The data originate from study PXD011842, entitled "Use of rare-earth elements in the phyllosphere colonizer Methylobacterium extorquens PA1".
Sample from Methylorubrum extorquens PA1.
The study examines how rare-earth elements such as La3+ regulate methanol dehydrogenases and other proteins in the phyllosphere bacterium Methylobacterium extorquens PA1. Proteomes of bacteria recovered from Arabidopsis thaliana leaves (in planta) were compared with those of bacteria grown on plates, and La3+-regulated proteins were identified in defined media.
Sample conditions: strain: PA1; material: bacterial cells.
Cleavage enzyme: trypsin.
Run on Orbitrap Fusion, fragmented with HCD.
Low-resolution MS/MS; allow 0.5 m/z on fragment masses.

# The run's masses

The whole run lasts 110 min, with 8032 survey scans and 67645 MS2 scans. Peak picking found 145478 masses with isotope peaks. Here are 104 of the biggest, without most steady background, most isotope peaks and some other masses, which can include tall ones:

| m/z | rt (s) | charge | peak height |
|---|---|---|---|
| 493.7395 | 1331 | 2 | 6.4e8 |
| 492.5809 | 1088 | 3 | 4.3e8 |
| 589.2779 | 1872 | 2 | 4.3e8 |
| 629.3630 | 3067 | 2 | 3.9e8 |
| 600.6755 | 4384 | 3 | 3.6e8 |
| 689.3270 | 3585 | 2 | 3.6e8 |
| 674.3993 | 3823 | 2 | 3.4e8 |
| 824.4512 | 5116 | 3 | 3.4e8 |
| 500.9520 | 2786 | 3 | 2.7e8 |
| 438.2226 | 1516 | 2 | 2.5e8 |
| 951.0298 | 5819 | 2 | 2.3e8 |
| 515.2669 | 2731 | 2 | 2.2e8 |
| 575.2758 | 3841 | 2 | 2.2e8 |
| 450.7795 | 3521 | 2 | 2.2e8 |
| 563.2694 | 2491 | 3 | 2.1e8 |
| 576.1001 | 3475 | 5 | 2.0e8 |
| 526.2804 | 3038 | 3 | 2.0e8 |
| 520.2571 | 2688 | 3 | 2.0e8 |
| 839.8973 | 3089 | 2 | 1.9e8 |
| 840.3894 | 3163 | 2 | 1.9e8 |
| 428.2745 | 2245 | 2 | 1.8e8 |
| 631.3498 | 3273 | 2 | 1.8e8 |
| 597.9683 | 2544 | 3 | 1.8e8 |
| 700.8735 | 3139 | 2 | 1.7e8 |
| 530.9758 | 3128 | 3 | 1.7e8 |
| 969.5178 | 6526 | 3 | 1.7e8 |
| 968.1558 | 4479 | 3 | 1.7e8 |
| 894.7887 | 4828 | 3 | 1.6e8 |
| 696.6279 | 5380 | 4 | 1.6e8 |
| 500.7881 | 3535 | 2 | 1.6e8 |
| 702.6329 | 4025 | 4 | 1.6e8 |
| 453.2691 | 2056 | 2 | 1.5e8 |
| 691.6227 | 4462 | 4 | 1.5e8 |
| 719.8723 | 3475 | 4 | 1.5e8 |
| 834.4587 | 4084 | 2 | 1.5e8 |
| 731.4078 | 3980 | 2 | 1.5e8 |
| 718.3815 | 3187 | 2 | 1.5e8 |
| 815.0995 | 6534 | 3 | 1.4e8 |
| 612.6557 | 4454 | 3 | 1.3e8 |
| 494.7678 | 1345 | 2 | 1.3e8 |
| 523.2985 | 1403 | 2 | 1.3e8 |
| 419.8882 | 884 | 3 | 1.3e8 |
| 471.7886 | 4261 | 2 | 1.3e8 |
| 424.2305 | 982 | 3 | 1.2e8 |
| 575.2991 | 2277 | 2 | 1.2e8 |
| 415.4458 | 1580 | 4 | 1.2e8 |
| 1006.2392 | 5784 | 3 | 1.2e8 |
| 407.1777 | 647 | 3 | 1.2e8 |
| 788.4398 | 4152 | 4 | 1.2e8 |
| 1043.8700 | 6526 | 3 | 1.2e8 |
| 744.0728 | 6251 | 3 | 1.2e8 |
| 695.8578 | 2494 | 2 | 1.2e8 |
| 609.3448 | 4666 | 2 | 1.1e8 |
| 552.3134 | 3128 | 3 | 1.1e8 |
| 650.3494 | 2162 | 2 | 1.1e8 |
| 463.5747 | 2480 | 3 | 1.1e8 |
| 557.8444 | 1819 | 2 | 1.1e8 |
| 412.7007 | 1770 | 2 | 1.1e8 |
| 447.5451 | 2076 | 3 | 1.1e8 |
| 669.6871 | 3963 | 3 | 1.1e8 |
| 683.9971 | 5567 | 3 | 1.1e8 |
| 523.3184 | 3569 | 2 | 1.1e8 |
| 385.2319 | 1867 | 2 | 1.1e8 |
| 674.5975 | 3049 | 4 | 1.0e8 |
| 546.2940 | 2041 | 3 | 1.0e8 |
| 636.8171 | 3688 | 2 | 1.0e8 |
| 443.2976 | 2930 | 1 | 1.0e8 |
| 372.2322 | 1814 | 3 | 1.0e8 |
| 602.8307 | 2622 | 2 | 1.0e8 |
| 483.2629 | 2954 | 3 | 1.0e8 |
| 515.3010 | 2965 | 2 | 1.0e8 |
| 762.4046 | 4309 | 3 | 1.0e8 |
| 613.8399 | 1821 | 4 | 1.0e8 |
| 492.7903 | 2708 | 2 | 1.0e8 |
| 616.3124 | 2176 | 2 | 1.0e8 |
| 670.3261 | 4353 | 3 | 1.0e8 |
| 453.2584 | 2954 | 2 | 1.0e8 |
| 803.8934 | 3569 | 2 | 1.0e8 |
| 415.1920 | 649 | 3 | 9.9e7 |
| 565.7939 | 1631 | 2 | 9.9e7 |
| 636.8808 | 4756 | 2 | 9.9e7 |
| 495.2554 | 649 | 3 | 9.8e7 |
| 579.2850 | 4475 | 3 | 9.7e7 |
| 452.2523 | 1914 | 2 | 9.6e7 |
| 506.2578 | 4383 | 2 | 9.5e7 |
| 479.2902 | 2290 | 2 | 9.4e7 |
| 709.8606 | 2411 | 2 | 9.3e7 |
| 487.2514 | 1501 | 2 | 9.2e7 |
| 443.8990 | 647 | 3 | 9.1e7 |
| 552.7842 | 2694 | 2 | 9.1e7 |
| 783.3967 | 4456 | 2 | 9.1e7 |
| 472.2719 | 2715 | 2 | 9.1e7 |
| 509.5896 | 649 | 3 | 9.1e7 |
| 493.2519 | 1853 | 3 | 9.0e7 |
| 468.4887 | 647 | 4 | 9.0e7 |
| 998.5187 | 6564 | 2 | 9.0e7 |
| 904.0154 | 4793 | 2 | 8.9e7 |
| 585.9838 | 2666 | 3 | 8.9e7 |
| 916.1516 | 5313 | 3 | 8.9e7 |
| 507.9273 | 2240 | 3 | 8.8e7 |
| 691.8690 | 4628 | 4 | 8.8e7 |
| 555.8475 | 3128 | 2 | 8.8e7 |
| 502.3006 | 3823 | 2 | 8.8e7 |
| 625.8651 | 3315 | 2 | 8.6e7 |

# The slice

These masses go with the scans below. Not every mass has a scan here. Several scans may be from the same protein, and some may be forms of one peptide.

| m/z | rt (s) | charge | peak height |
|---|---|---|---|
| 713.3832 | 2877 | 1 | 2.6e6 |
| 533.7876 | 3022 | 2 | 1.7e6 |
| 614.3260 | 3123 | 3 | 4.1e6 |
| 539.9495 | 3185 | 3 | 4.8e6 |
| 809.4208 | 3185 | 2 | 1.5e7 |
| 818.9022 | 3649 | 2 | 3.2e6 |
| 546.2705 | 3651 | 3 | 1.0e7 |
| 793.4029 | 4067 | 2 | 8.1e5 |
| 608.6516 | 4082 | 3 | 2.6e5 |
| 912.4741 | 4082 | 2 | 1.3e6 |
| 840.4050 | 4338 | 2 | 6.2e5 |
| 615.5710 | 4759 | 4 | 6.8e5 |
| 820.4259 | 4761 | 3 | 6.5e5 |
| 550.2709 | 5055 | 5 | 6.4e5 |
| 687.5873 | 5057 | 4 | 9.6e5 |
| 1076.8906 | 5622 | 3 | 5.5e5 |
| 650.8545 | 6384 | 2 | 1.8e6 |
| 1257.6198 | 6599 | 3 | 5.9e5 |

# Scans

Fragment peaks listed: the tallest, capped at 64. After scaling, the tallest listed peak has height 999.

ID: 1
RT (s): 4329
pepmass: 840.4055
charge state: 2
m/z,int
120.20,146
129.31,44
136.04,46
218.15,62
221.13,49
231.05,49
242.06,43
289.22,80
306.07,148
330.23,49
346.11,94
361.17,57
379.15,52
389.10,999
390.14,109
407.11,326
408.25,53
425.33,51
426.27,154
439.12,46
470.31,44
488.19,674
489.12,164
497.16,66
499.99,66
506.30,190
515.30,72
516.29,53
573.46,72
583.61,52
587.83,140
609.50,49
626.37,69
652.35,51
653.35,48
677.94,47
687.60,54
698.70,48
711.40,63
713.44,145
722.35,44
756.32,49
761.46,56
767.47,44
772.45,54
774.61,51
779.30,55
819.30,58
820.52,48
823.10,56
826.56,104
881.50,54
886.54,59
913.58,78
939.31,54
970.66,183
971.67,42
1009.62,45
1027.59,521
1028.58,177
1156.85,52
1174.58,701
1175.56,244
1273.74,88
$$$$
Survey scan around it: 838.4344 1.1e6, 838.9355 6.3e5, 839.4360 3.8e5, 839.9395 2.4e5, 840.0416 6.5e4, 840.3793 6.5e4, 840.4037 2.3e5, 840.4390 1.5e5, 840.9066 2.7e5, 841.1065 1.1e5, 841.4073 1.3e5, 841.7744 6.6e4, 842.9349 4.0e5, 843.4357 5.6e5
Fragment annotation: 120.20 -> imm(F) | 218.15 -> y2 | 289.22 -> y3 | 306.07 -> b2 | 379.15 -> a3 | 389.10 -> b3-H2O | 390.14 -> b3-H2O isotope | 407.11 -> b3 | 426.27 -> y4 | 488.19 -> b4-H2O | 489.12 -> b4-H2O isotope | 506.30 -> b4 | 587.83 -> y12++ | 626.37 -> y6 | 653.35 -> b5 | 713.44 -> y7 | 761.46 -> y15++ | 767.47 -> b7 | 826.56 -> y8 | 913.58 -> y9 | 970.66 -> y10 | 971.67 -> y10 isotope | 1009.62 -> y11-H2O | 1027.59 -> y11 | 1028.58 -> y11 isotope | 1174.58 -> y12 | 1175.56 -> y12 isotope | 1273.74 -> y13
Shortlist:
1. [+43.0058]-DFTVFGGSLSEAHAAK: probable, 85%
2. something else: unlikely, 15%
Protein: Propionyl-CoA carboxylase beta chain (BK022_03445, A0A1S1P9U8, Methylorubrum extorquens)

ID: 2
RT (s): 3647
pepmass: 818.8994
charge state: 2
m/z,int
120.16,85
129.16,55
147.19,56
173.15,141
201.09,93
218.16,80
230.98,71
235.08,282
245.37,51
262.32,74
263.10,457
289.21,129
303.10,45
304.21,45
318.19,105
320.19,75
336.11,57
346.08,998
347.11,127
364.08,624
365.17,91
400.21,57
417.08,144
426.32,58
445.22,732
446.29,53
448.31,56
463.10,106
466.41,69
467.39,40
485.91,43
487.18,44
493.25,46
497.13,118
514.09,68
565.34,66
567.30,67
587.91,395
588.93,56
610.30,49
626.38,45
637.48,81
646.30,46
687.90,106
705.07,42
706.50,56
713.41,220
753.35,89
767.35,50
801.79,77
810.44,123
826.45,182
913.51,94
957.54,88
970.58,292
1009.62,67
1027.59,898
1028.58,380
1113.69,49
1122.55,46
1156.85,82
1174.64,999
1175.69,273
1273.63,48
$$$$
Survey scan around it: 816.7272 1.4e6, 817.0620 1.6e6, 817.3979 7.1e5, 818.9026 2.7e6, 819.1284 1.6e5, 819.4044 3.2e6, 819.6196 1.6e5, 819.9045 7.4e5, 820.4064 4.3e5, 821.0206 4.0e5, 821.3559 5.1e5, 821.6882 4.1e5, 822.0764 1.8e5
Against scan 1, this peptide measures about 43.01 Da lighter. Shared peaks include scan 1's y7, y8, y9, y10, y11, y12, y12++ and y13. Moved by the same mass: that scan's b2 to 263.10, b3 to 364.08, b4 to 463.10, b5 to 610.30.
Fragment annotation: 120.16 -> imm(F) | 129.16 -> y1-H2O | 147.19 -> y1 | 201.09 -> y2-NH3 | 218.16 -> y2 | 235.08 -> a2 | 263.10 -> b2 | 289.21 -> y3 | 336.11 -> a3 | 346.08 -> b3-H2O | 364.08 -> b3 | 365.17 -> b3 isotope | 426.32 -> y4 | 445.22 -> b4-H2O | 446.29 -> b4-H2O isotope | 448.31 -> y9-H2O++ | 463.10 -> b4 | 485.91 -> y10++ | 497.13 -> y5 | 587.91 -> y12++ | 610.30 -> b5 | 626.38 -> y6 | 637.48 -> y13++ | 687.90 -> y14++ | 713.41 -> y7 | 826.45 -> y8 | 913.51 -> y9 | 970.58 -> y10 | 1009.62 -> y11-H2O | 1027.59 -> y11 | 1028.58 -> y11 isotope | 1122.55 -> b11-H2O | 1174.64 -> y12 | 1175.69 -> y12 isotope | 1273.63 -> y13
Shortlist:
1. DFTVFGGSLSEAHAAK: confident, 99%
Protein: Propionyl-CoA carboxylase beta chain (BK022_03445, A0A1S1P9U8, Methylorubrum extorquens)

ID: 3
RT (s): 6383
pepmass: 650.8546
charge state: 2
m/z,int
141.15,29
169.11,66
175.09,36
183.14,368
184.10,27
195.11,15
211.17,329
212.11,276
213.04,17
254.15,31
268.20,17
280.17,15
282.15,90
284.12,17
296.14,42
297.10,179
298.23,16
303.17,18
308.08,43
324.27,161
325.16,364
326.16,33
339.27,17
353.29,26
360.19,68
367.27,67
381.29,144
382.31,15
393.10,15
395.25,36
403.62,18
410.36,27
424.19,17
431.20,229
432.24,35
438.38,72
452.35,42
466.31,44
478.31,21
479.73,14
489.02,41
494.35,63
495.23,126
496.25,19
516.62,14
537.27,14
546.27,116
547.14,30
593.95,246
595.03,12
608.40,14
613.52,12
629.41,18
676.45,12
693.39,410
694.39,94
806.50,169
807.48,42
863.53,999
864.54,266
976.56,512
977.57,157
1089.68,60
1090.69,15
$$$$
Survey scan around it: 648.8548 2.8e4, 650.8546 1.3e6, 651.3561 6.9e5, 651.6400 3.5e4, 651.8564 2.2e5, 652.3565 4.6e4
Fragment annotation: 175.09 -> y1 | 297.10 -> a3 | 325.16 -> b3 | 360.19 -> y4 | 410.36 -> a4 | 431.20 -> y5 | 438.38 -> b4 | 478.31 -> b5-NH3 | 489.02 -> y10++ | 495.23 -> b5 | 496.25 -> b5 isotope | 546.27 -> y6 | 547.14 -> y6 isotope | 593.95 -> y12++ | 693.39 -> y7 | 694.39 -> y7 isotope | 806.50 -> y8 | 807.48 -> y8 isotope | 863.53 -> y9 | 864.54 -> y9 isotope | 976.56 -> y10 | 977.57 -> y10 isotope | 1089.68 -> y11 | 1090.69 -> y11 isotope
Shortlist:
1. [+43.0058]-APIIGIFDAGGAR: probable, 85%
2. something else: unlikely, 15%
Protein: Propionyl-CoA carboxylase beta chain (BK022_03445, A0A1S1P9U8, Methylorubrum extorquens)

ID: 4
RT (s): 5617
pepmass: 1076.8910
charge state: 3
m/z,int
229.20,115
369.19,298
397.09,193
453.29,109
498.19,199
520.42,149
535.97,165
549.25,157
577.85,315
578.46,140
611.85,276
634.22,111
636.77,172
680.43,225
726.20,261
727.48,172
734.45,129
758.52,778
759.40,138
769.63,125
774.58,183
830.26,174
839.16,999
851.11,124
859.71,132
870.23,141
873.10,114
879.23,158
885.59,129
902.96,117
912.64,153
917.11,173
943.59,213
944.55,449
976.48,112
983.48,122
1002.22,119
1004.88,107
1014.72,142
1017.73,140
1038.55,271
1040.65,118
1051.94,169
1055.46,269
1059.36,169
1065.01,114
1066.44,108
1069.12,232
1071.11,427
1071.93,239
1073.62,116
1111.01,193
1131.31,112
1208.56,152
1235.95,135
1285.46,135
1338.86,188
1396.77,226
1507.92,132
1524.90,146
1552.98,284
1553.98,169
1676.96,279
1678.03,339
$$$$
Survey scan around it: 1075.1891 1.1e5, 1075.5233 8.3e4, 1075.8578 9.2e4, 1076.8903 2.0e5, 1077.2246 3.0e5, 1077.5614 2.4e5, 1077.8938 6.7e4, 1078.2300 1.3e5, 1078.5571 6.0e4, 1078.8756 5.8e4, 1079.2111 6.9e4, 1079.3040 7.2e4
Fragment annotation: 498.19 -> b4 | 577.85 -> b10++ | 611.85 -> y16+++ | 726.20 -> y12++ | 727.48 -> b13++ or y6-NH3 | 758.52 -> b6 | 759.40 -> b6 isotope | 839.16 -> y14++ | 859.71 -> y7 | 917.11 -> y16++ | 1002.22 -> b18-H2O++ | 1040.65 -> b9 | 1071.11 -> precursor-H2O+++ | 1208.56 -> y10 | 1396.77 -> b12 | 1552.98 -> b14 | 1553.98 -> b14 isotope | 1676.96 -> y14 | 1678.03 -> y14 isotope
Shortlist:
1. RLLDFLPANNIEGVPEIESFDDVNRLDK: probable, 90%
Protein: Propionyl-CoA carboxylase beta chain (BK022_03445, A0A1S1P9U8, Methylorubrum extorquens)

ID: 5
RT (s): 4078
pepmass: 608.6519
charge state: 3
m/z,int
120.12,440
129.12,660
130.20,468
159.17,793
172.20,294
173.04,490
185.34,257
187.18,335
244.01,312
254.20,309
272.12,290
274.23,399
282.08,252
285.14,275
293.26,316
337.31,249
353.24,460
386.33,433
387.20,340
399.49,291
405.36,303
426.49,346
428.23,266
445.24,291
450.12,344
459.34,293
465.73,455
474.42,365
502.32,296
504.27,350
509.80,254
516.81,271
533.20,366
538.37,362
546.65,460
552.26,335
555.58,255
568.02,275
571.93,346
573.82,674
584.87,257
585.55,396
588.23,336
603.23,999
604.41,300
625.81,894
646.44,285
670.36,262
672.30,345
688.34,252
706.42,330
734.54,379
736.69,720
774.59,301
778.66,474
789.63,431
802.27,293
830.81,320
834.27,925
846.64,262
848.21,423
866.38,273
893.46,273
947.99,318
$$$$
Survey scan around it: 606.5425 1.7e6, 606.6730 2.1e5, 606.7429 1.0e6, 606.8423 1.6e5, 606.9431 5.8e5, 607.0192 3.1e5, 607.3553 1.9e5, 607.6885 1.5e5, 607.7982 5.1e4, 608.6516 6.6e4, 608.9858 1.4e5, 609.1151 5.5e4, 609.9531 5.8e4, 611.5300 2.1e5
Fragment annotation: 159.17 -> imm(W) | 353.24 -> b3 | 445.24 -> y4 | 474.42 -> y9++ | 546.65 -> y5 | 736.69 -> y15++ | 778.66 -> b8 | 789.63 -> y7 | 846.64 -> y8
Shortlist:
1. [-17.0265]-QKIPGDGVVTGWGTVNGR: confident, 99%
Protein: Propionyl-CoA carboxylase beta chain (BK022_03445, A0A1S1P9U8, Methylorubrum extorquens)

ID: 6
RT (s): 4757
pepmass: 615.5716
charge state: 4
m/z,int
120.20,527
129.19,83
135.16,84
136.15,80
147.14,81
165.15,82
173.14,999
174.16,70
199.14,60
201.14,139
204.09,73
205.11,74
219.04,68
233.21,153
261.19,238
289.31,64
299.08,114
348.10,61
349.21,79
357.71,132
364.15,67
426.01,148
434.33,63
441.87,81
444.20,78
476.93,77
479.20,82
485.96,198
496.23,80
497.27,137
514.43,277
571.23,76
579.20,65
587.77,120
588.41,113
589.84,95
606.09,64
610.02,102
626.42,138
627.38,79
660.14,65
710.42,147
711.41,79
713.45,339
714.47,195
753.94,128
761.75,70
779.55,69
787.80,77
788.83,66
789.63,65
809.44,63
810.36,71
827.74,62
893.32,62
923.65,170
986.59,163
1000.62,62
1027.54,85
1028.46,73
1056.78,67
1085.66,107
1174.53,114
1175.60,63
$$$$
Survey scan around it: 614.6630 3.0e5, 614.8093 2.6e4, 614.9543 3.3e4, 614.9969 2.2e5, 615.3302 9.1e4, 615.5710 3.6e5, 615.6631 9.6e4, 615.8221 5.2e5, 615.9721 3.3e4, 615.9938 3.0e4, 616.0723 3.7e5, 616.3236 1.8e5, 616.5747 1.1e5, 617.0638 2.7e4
Compared with scan 2, the neutral mass is about 822.47 Da heavier. Shared peaks include scan 2's y3, y5, y6, y7, y10++, y11, y12 and y12++. Shifted by that mass: that scan's b2 to 1085.66 (b9 here).
Fragment annotation: 120.20 -> imm(F) | 129.19 -> y1-H2O | 147.14 -> y1 | 173.14 -> a2 | 201.14 -> b2 | 289.31 -> y3 | 479.20 -> y5-H2O | 485.96 -> y10++ | 497.27 -> y5 | 514.43 -> y11++ | 587.77 -> y12++ | 626.42 -> y6 | 713.45 -> y7 | 714.47 -> y7 isotope | 753.94 -> y21+++ | 761.75 -> y15++ | 809.44 -> y8-NH3 | 1027.54 -> y11 | 1056.78 -> y20++ | 1085.66 -> b9 | 1174.53 -> y12 | 1175.60 -> y12 isotope
Shortlist:
1. TVFLFSKDFTVFGGSLSEAHAAK: confident, 99%
Protein: Propionyl-CoA carboxylase beta chain (BK022_03445, A0A1S1P9U8, Methylorubrum extorquens)

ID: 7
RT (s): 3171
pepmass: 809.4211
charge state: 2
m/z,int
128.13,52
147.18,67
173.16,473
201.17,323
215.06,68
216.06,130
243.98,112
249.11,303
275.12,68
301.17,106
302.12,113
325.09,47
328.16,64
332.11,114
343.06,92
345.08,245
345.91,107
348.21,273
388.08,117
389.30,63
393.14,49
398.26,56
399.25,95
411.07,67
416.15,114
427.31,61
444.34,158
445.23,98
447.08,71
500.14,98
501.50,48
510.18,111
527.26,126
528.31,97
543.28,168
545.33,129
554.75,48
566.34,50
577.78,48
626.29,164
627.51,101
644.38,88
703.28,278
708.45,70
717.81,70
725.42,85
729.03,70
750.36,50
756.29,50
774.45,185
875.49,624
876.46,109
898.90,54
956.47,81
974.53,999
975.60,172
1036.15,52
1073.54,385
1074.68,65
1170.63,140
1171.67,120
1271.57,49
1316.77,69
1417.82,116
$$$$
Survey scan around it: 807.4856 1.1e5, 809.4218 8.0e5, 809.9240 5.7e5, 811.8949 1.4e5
Fragment annotation: 147.18 -> y1 | 173.16 -> a2 | 201.17 -> b2 | 275.12 -> y3 | 302.12 -> b3 | 332.11 -> y4 | 388.08 -> a4 or y8++ | 398.26 -> b4-H2O | 399.25 -> b4-NH3 | 416.15 -> b4 | 427.31 -> y5-H2O | 527.26 -> b5-H2O | 545.33 -> b5 | 626.29 -> b6-H2O | 644.38 -> b6 | 703.28 -> y7 | 725.42 -> b7-H2O | 756.29 -> y8-H2O | 774.45 -> y8 | 875.49 -> y9 | 876.46 -> y9 isotope | 956.47 -> y10-H2O | 974.53 -> y10 | 975.60 -> y10 isotope | 1073.54 -> y11 | 1074.68 -> y11 isotope | 1316.77 -> y13 | 1417.82 -> y14
Shortlist:
1. TVTNEVVTAEELGGAK: confident, 99%
Protein: Propionyl-CoA carboxylase beta chain (BK022_03445, A0A1S1P9U8, Methylorubrum extorquens)

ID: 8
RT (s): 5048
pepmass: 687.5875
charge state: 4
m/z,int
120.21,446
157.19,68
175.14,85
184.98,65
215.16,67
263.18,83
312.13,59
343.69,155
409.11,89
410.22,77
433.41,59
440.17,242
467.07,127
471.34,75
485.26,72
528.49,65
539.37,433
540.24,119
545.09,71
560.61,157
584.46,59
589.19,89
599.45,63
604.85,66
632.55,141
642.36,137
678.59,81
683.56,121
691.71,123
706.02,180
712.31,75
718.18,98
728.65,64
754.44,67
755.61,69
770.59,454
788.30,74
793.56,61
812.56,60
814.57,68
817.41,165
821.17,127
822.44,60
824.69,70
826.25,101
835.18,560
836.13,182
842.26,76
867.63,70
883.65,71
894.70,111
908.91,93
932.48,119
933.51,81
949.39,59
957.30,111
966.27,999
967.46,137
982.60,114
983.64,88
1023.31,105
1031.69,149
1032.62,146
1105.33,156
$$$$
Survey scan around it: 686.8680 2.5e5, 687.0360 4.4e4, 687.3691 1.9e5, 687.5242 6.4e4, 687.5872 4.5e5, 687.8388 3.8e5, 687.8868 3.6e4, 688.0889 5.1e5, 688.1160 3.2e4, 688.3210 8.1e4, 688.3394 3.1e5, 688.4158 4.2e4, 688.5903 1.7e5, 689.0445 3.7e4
Fragment annotation: 120.21 -> imm(F) | 157.19 -> y1-H2O | 175.14 -> y1 | 312.13 -> y2 | 343.69 -> y5++ | 440.17 -> y3 | 539.37 -> y4 | 540.24 -> y4 isotope | 560.61 -> b9++ | 589.19 -> b10++ or y14+++ | 604.85 -> y9++ | 632.55 -> b11++ | 706.02 -> b12++ | 754.44 -> b6 | 770.59 -> b13++ | 817.41 -> y6 | 835.18 -> b14++ | 867.63 -> b7 | 883.65 -> y14++ | 908.91 -> b15++ | 932.48 -> y7 | 933.51 -> y7 isotope | 966.27 -> b16++ | 982.60 -> b8 | 983.64 -> b8 isotope | 1031.69 -> b17++ | 1105.33 -> b18++
Shortlist:
1. ERIELLLDHGSFEEFDMFVQHR: confident, 99%
Protein: Propionyl-CoA carboxylase beta chain (BK022_03445, A0A1S1P9U8, Methylorubrum extorquens)

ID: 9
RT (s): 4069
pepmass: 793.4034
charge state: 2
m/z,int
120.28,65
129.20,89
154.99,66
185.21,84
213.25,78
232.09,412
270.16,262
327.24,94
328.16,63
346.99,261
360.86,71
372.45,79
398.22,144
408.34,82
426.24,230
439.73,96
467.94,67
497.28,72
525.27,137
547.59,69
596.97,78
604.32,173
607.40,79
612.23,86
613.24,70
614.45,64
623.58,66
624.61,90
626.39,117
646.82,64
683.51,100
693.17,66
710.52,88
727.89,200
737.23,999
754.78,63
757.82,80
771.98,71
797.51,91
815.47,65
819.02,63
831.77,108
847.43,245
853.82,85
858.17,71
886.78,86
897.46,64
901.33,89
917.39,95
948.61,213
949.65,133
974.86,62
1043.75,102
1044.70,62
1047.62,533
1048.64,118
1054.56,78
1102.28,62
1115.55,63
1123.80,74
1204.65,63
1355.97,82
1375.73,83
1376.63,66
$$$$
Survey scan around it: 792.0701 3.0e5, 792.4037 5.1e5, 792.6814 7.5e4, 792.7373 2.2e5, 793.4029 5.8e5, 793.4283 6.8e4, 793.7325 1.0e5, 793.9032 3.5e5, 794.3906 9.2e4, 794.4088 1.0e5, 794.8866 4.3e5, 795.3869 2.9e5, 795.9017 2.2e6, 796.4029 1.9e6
Fragment annotation: 232.09 -> y2 | 346.99 -> y3 | 604.32 -> y6 | 727.89 -> y15-H2O++ | 737.23 -> y15++ | 847.43 -> y8 | 948.61 -> y9 | 949.65 -> y9 isotope | 1047.62 -> y10 | 1048.64 -> y10 isotope | 1375.73 -> y14 | 1376.63 -> y14 isotope
Shortlist:
1. IPGDGVVTGWGTVN[+0.9840]GR: confident, 99%
Protein: Propionyl-CoA carboxylase beta chain (BK022_03445, A0A1S1P9U8, Methylorubrum extorquens)

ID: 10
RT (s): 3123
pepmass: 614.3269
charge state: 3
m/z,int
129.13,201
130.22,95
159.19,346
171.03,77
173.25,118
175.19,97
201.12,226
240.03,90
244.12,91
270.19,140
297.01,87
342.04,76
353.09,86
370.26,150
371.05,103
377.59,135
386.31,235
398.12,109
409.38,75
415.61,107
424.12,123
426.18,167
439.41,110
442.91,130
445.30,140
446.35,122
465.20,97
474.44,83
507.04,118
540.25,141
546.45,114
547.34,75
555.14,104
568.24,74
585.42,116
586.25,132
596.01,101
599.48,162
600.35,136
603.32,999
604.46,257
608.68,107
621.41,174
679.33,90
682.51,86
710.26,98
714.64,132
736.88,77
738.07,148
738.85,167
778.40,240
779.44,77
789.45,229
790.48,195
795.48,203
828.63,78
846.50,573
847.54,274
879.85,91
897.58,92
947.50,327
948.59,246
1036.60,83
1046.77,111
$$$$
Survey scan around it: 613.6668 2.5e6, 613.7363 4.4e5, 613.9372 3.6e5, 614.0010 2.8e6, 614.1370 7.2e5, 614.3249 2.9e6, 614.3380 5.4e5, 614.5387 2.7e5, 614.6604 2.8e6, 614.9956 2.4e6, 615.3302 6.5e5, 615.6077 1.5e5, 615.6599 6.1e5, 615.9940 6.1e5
Compared with scan 5, the neutral mass is about 17.03 Da heavier. Recurring here: scan 5's y4, y5, y7, y8 and y9++. Shifted by that mass: scan 5's b3 to 370.26, b8 to 795.48.
Fragment annotation: 129.13 -> b2++ | 159.19 -> imm(W) | 175.19 -> y1 | 370.26 -> b3 | 445.30 -> y4 | 474.44 -> y9++ | 546.45 -> y5 | 603.32 -> y6 | 604.46 -> y6 isotope | 608.68 -> precursor-H2O+++ | 621.41 -> b6-H2O | 778.40 -> b8-NH3 | 779.44 -> b8-NH3 isotope | 789.45 -> y7 | 795.48 -> b8 | 846.50 -> y8 | 847.54 -> y8 isotope | 947.50 -> y9 | 948.59 -> y9 isotope
Shortlist:
1. QKIPGDGVVTGWGTVNGR: confident, 99%
Protein: Propionyl-CoA carboxylase beta chain (BK022_03445, A0A1S1P9U8, Methylorubrum extorquens)

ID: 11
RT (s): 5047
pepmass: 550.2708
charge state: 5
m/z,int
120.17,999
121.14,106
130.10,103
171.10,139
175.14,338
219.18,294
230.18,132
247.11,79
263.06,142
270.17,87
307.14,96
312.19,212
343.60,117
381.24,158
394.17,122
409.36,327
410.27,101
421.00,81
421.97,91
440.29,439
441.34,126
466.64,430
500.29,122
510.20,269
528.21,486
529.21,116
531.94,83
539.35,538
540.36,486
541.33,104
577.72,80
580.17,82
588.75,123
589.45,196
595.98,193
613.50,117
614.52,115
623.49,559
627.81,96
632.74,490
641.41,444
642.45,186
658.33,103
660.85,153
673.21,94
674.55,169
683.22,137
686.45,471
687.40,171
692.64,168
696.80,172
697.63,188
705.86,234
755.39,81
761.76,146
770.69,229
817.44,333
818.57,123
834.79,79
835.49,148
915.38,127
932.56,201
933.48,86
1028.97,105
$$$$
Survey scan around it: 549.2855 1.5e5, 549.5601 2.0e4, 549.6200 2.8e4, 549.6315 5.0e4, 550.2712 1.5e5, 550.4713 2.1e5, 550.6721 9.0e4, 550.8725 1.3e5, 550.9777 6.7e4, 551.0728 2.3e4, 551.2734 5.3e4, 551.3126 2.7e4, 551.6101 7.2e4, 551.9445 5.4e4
Same neutral mass as scan 8, in a different charge state and at about the same time. Recurring here: that scan's b13++, b14++, y1, y2, y3, y4, y6 and y7.
Fragment annotation: 120.17 -> imm(F) | 175.14 -> y1 | 270.17 -> y4++ | 312.19 -> y2 | 381.24 -> b3-H2O | 409.36 -> y6++ | 440.29 -> y3 | 441.34 -> y3 isotope | 500.29 -> a4 | 528.21 -> b4 | 529.21 -> b4 isotope | 539.35 -> y4 | 623.49 -> b11-H2O++ or b5-H2O | 632.74 -> b11++ | 641.41 -> b5 | 642.45 -> b5 isotope | 686.45 -> y5 | 687.40 -> y5 isotope | 705.86 -> b12++ | 770.69 -> b13++ | 817.44 -> y6 | 818.57 -> y6 isotope | 834.79 -> b14++ | 932.56 -> y7 | 933.48 -> y7 isotope
Shortlist:
1. ERIELLLDHGSFEEFDMFVQHR: confident, 99%
Protein: Propionyl-CoA carboxylase beta chain (BK022_03445, A0A1S1P9U8, Methylorubrum extorquens)

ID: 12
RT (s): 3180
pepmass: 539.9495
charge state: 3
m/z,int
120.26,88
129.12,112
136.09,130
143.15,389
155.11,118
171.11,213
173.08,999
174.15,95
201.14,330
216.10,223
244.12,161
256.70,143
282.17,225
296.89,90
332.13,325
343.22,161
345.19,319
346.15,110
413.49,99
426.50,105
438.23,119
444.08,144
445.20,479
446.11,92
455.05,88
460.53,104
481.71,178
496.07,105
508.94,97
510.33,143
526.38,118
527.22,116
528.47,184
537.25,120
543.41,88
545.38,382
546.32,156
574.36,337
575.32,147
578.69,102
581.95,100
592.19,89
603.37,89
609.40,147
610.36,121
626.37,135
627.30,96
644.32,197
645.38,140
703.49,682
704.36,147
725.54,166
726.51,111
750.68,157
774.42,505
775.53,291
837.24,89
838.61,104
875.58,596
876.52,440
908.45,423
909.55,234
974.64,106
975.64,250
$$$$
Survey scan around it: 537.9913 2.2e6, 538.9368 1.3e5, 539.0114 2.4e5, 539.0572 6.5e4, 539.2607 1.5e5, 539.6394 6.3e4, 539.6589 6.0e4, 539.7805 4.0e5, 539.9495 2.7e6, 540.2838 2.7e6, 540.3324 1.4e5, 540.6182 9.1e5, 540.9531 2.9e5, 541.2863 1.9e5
Same neutral mass as scan 7, at another charge and at about the same time. The peaks in common include scan 7's b2, b5, b6, y4, y7, y8, y9 and y10.
Fragment annotation: 173.08 -> a2 | 201.14 -> b2 | 332.13 -> y4 | 438.23 -> y9++ | 445.20 -> y5 | 446.11 -> y5 isotope | 537.25 -> y11++ | 545.38 -> b5 | 546.32 -> b5 isotope | 574.36 -> y6 | 575.32 -> y6 isotope | 626.37 -> b6-H2O | 644.32 -> b6 | 703.49 -> y7 | 704.36 -> y7 isotope | 774.42 -> y8 | 775.53 -> y8 isotope | 875.58 -> y9 | 974.64 -> y10
Shortlist:
1. TVTNEVVTAEELGGAK: confident, 99%
Protein: Propionyl-CoA carboxylase beta chain (BK022_03445, A0A1S1P9U8, Methylorubrum extorquens)

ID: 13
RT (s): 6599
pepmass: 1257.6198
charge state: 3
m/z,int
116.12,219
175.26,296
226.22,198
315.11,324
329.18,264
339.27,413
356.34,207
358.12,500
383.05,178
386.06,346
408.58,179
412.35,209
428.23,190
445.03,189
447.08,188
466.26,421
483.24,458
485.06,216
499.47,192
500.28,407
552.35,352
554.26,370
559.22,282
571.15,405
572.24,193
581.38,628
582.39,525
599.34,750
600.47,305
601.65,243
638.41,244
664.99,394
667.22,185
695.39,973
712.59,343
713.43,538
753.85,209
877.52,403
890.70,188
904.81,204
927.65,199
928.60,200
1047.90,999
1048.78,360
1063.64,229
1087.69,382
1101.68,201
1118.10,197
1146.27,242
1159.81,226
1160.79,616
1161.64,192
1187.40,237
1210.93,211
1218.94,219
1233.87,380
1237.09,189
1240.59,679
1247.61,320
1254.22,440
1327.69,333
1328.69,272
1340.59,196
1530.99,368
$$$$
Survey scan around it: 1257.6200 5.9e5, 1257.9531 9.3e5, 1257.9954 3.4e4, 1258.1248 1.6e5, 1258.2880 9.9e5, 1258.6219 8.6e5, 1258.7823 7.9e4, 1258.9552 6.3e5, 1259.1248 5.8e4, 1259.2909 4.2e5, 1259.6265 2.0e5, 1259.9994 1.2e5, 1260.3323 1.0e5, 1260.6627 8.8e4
Fragment annotation: 175.26 -> y1 | 356.34 -> b4 | 483.24 -> b6-NH3 | 500.28 -> b6 | 552.35 -> y4 | 581.38 -> b7-H2O | 599.34 -> b7 | 600.47 -> b7 isotope | 695.39 -> b8-NH3 | 927.65 -> y7 | 1047.90 -> b22++ | 1146.27 -> y21++ | 1327.69 -> y11 | 1328.69 -> y11 isotope
Shortlist:
1. NVAASGVIPQISVIMGPC[+57.0215]AGGDVYSPAMTDFIFMVR: probable, 90%
Protein: Propionyl-CoA carboxylase beta chain (BK022_03445, A0A1S1P9U8, Methylorubrum extorquens)

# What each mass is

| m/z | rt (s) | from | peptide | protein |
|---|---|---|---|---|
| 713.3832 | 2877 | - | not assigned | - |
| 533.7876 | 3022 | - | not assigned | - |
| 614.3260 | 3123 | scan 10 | QKIPGDGVVTGWGTVNGR | Propionyl-CoA carboxylase beta chain (A0A1S1P9U8) |
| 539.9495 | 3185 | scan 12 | TVTNEVVTAEELGGAK | Propionyl-CoA carboxylase beta chain (A0A1S1P9U8) |
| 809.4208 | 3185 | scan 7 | TVTNEVVTAEELGGAK | Propionyl-CoA carboxylase beta chain (A0A1S1P9U8) |
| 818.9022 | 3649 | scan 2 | DFTVFGGSLSEAHAAK | Propionyl-CoA carboxylase beta chain (A0A1S1P9U8) |
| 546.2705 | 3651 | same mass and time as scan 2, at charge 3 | DFTVFGGSLSEAHAAK | Propionyl-CoA carboxylase beta chain (A0A1S1P9U8) |
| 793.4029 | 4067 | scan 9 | IPGDGVVTGWGTVN[+0.9840]GR | Propionyl-CoA carboxylase beta chain (A0A1S1P9U8) |
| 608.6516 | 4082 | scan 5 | [-17.0265]-QKIPGDGVVTGWGTVNGR | Propionyl-CoA carboxylase beta chain (A0A1S1P9U8) |
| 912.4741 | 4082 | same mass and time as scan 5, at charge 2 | [-17.0265]-QKIPGDGVVTGWGTVNGR | Propionyl-CoA carboxylase beta chain (A0A1S1P9U8) |
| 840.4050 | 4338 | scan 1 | [+43.0058]-DFTVFGGSLSEAHAAK | Propionyl-CoA carboxylase beta chain (A0A1S1P9U8) |
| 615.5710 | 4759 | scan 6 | TVFLFSKDFTVFGGSLSEAHAAK | Propionyl-CoA carboxylase beta chain (A0A1S1P9U8) |
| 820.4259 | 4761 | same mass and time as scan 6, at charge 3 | TVFLFSKDFTVFGGSLSEAHAAK | Propionyl-CoA carboxylase beta chain (A0A1S1P9U8) |
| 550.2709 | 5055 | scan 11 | ERIELLLDHGSFEEFDMFVQHR | Propionyl-CoA carboxylase beta chain (A0A1S1P9U8) |
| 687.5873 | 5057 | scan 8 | ERIELLLDHGSFEEFDMFVQHR | Propionyl-CoA carboxylase beta chain (A0A1S1P9U8) |
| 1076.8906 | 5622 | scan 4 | RLLDFLPANNIEGVPEIESFDDVNRLDK | Propionyl-CoA carboxylase beta chain (A0A1S1P9U8) |
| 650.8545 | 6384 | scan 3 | [+43.0058]-APIIGIFDAGGAR | Propionyl-CoA carboxylase beta chain (A0A1S1P9U8) |
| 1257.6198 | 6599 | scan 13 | NVAASGVIPQISVIMGPC[+57.0215]AGGDVYSPAMTDFIFMVR | Propionyl-CoA carboxylase beta chain (A0A1S1P9U8) |

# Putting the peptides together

- Scans 1, 2, 3, 4, 5, 6, 7, 8, 9, 10, 11, 12 and 13: 9 peptides of Propionyl-CoA carboxylase beta chain (BK022_03445, A0A1S1P9U8, Methylorubrum extorquens). These scans cover residues 37-58, 67-107, 120-132, 150-185, 200-215 and 240-267 of its 510 residues.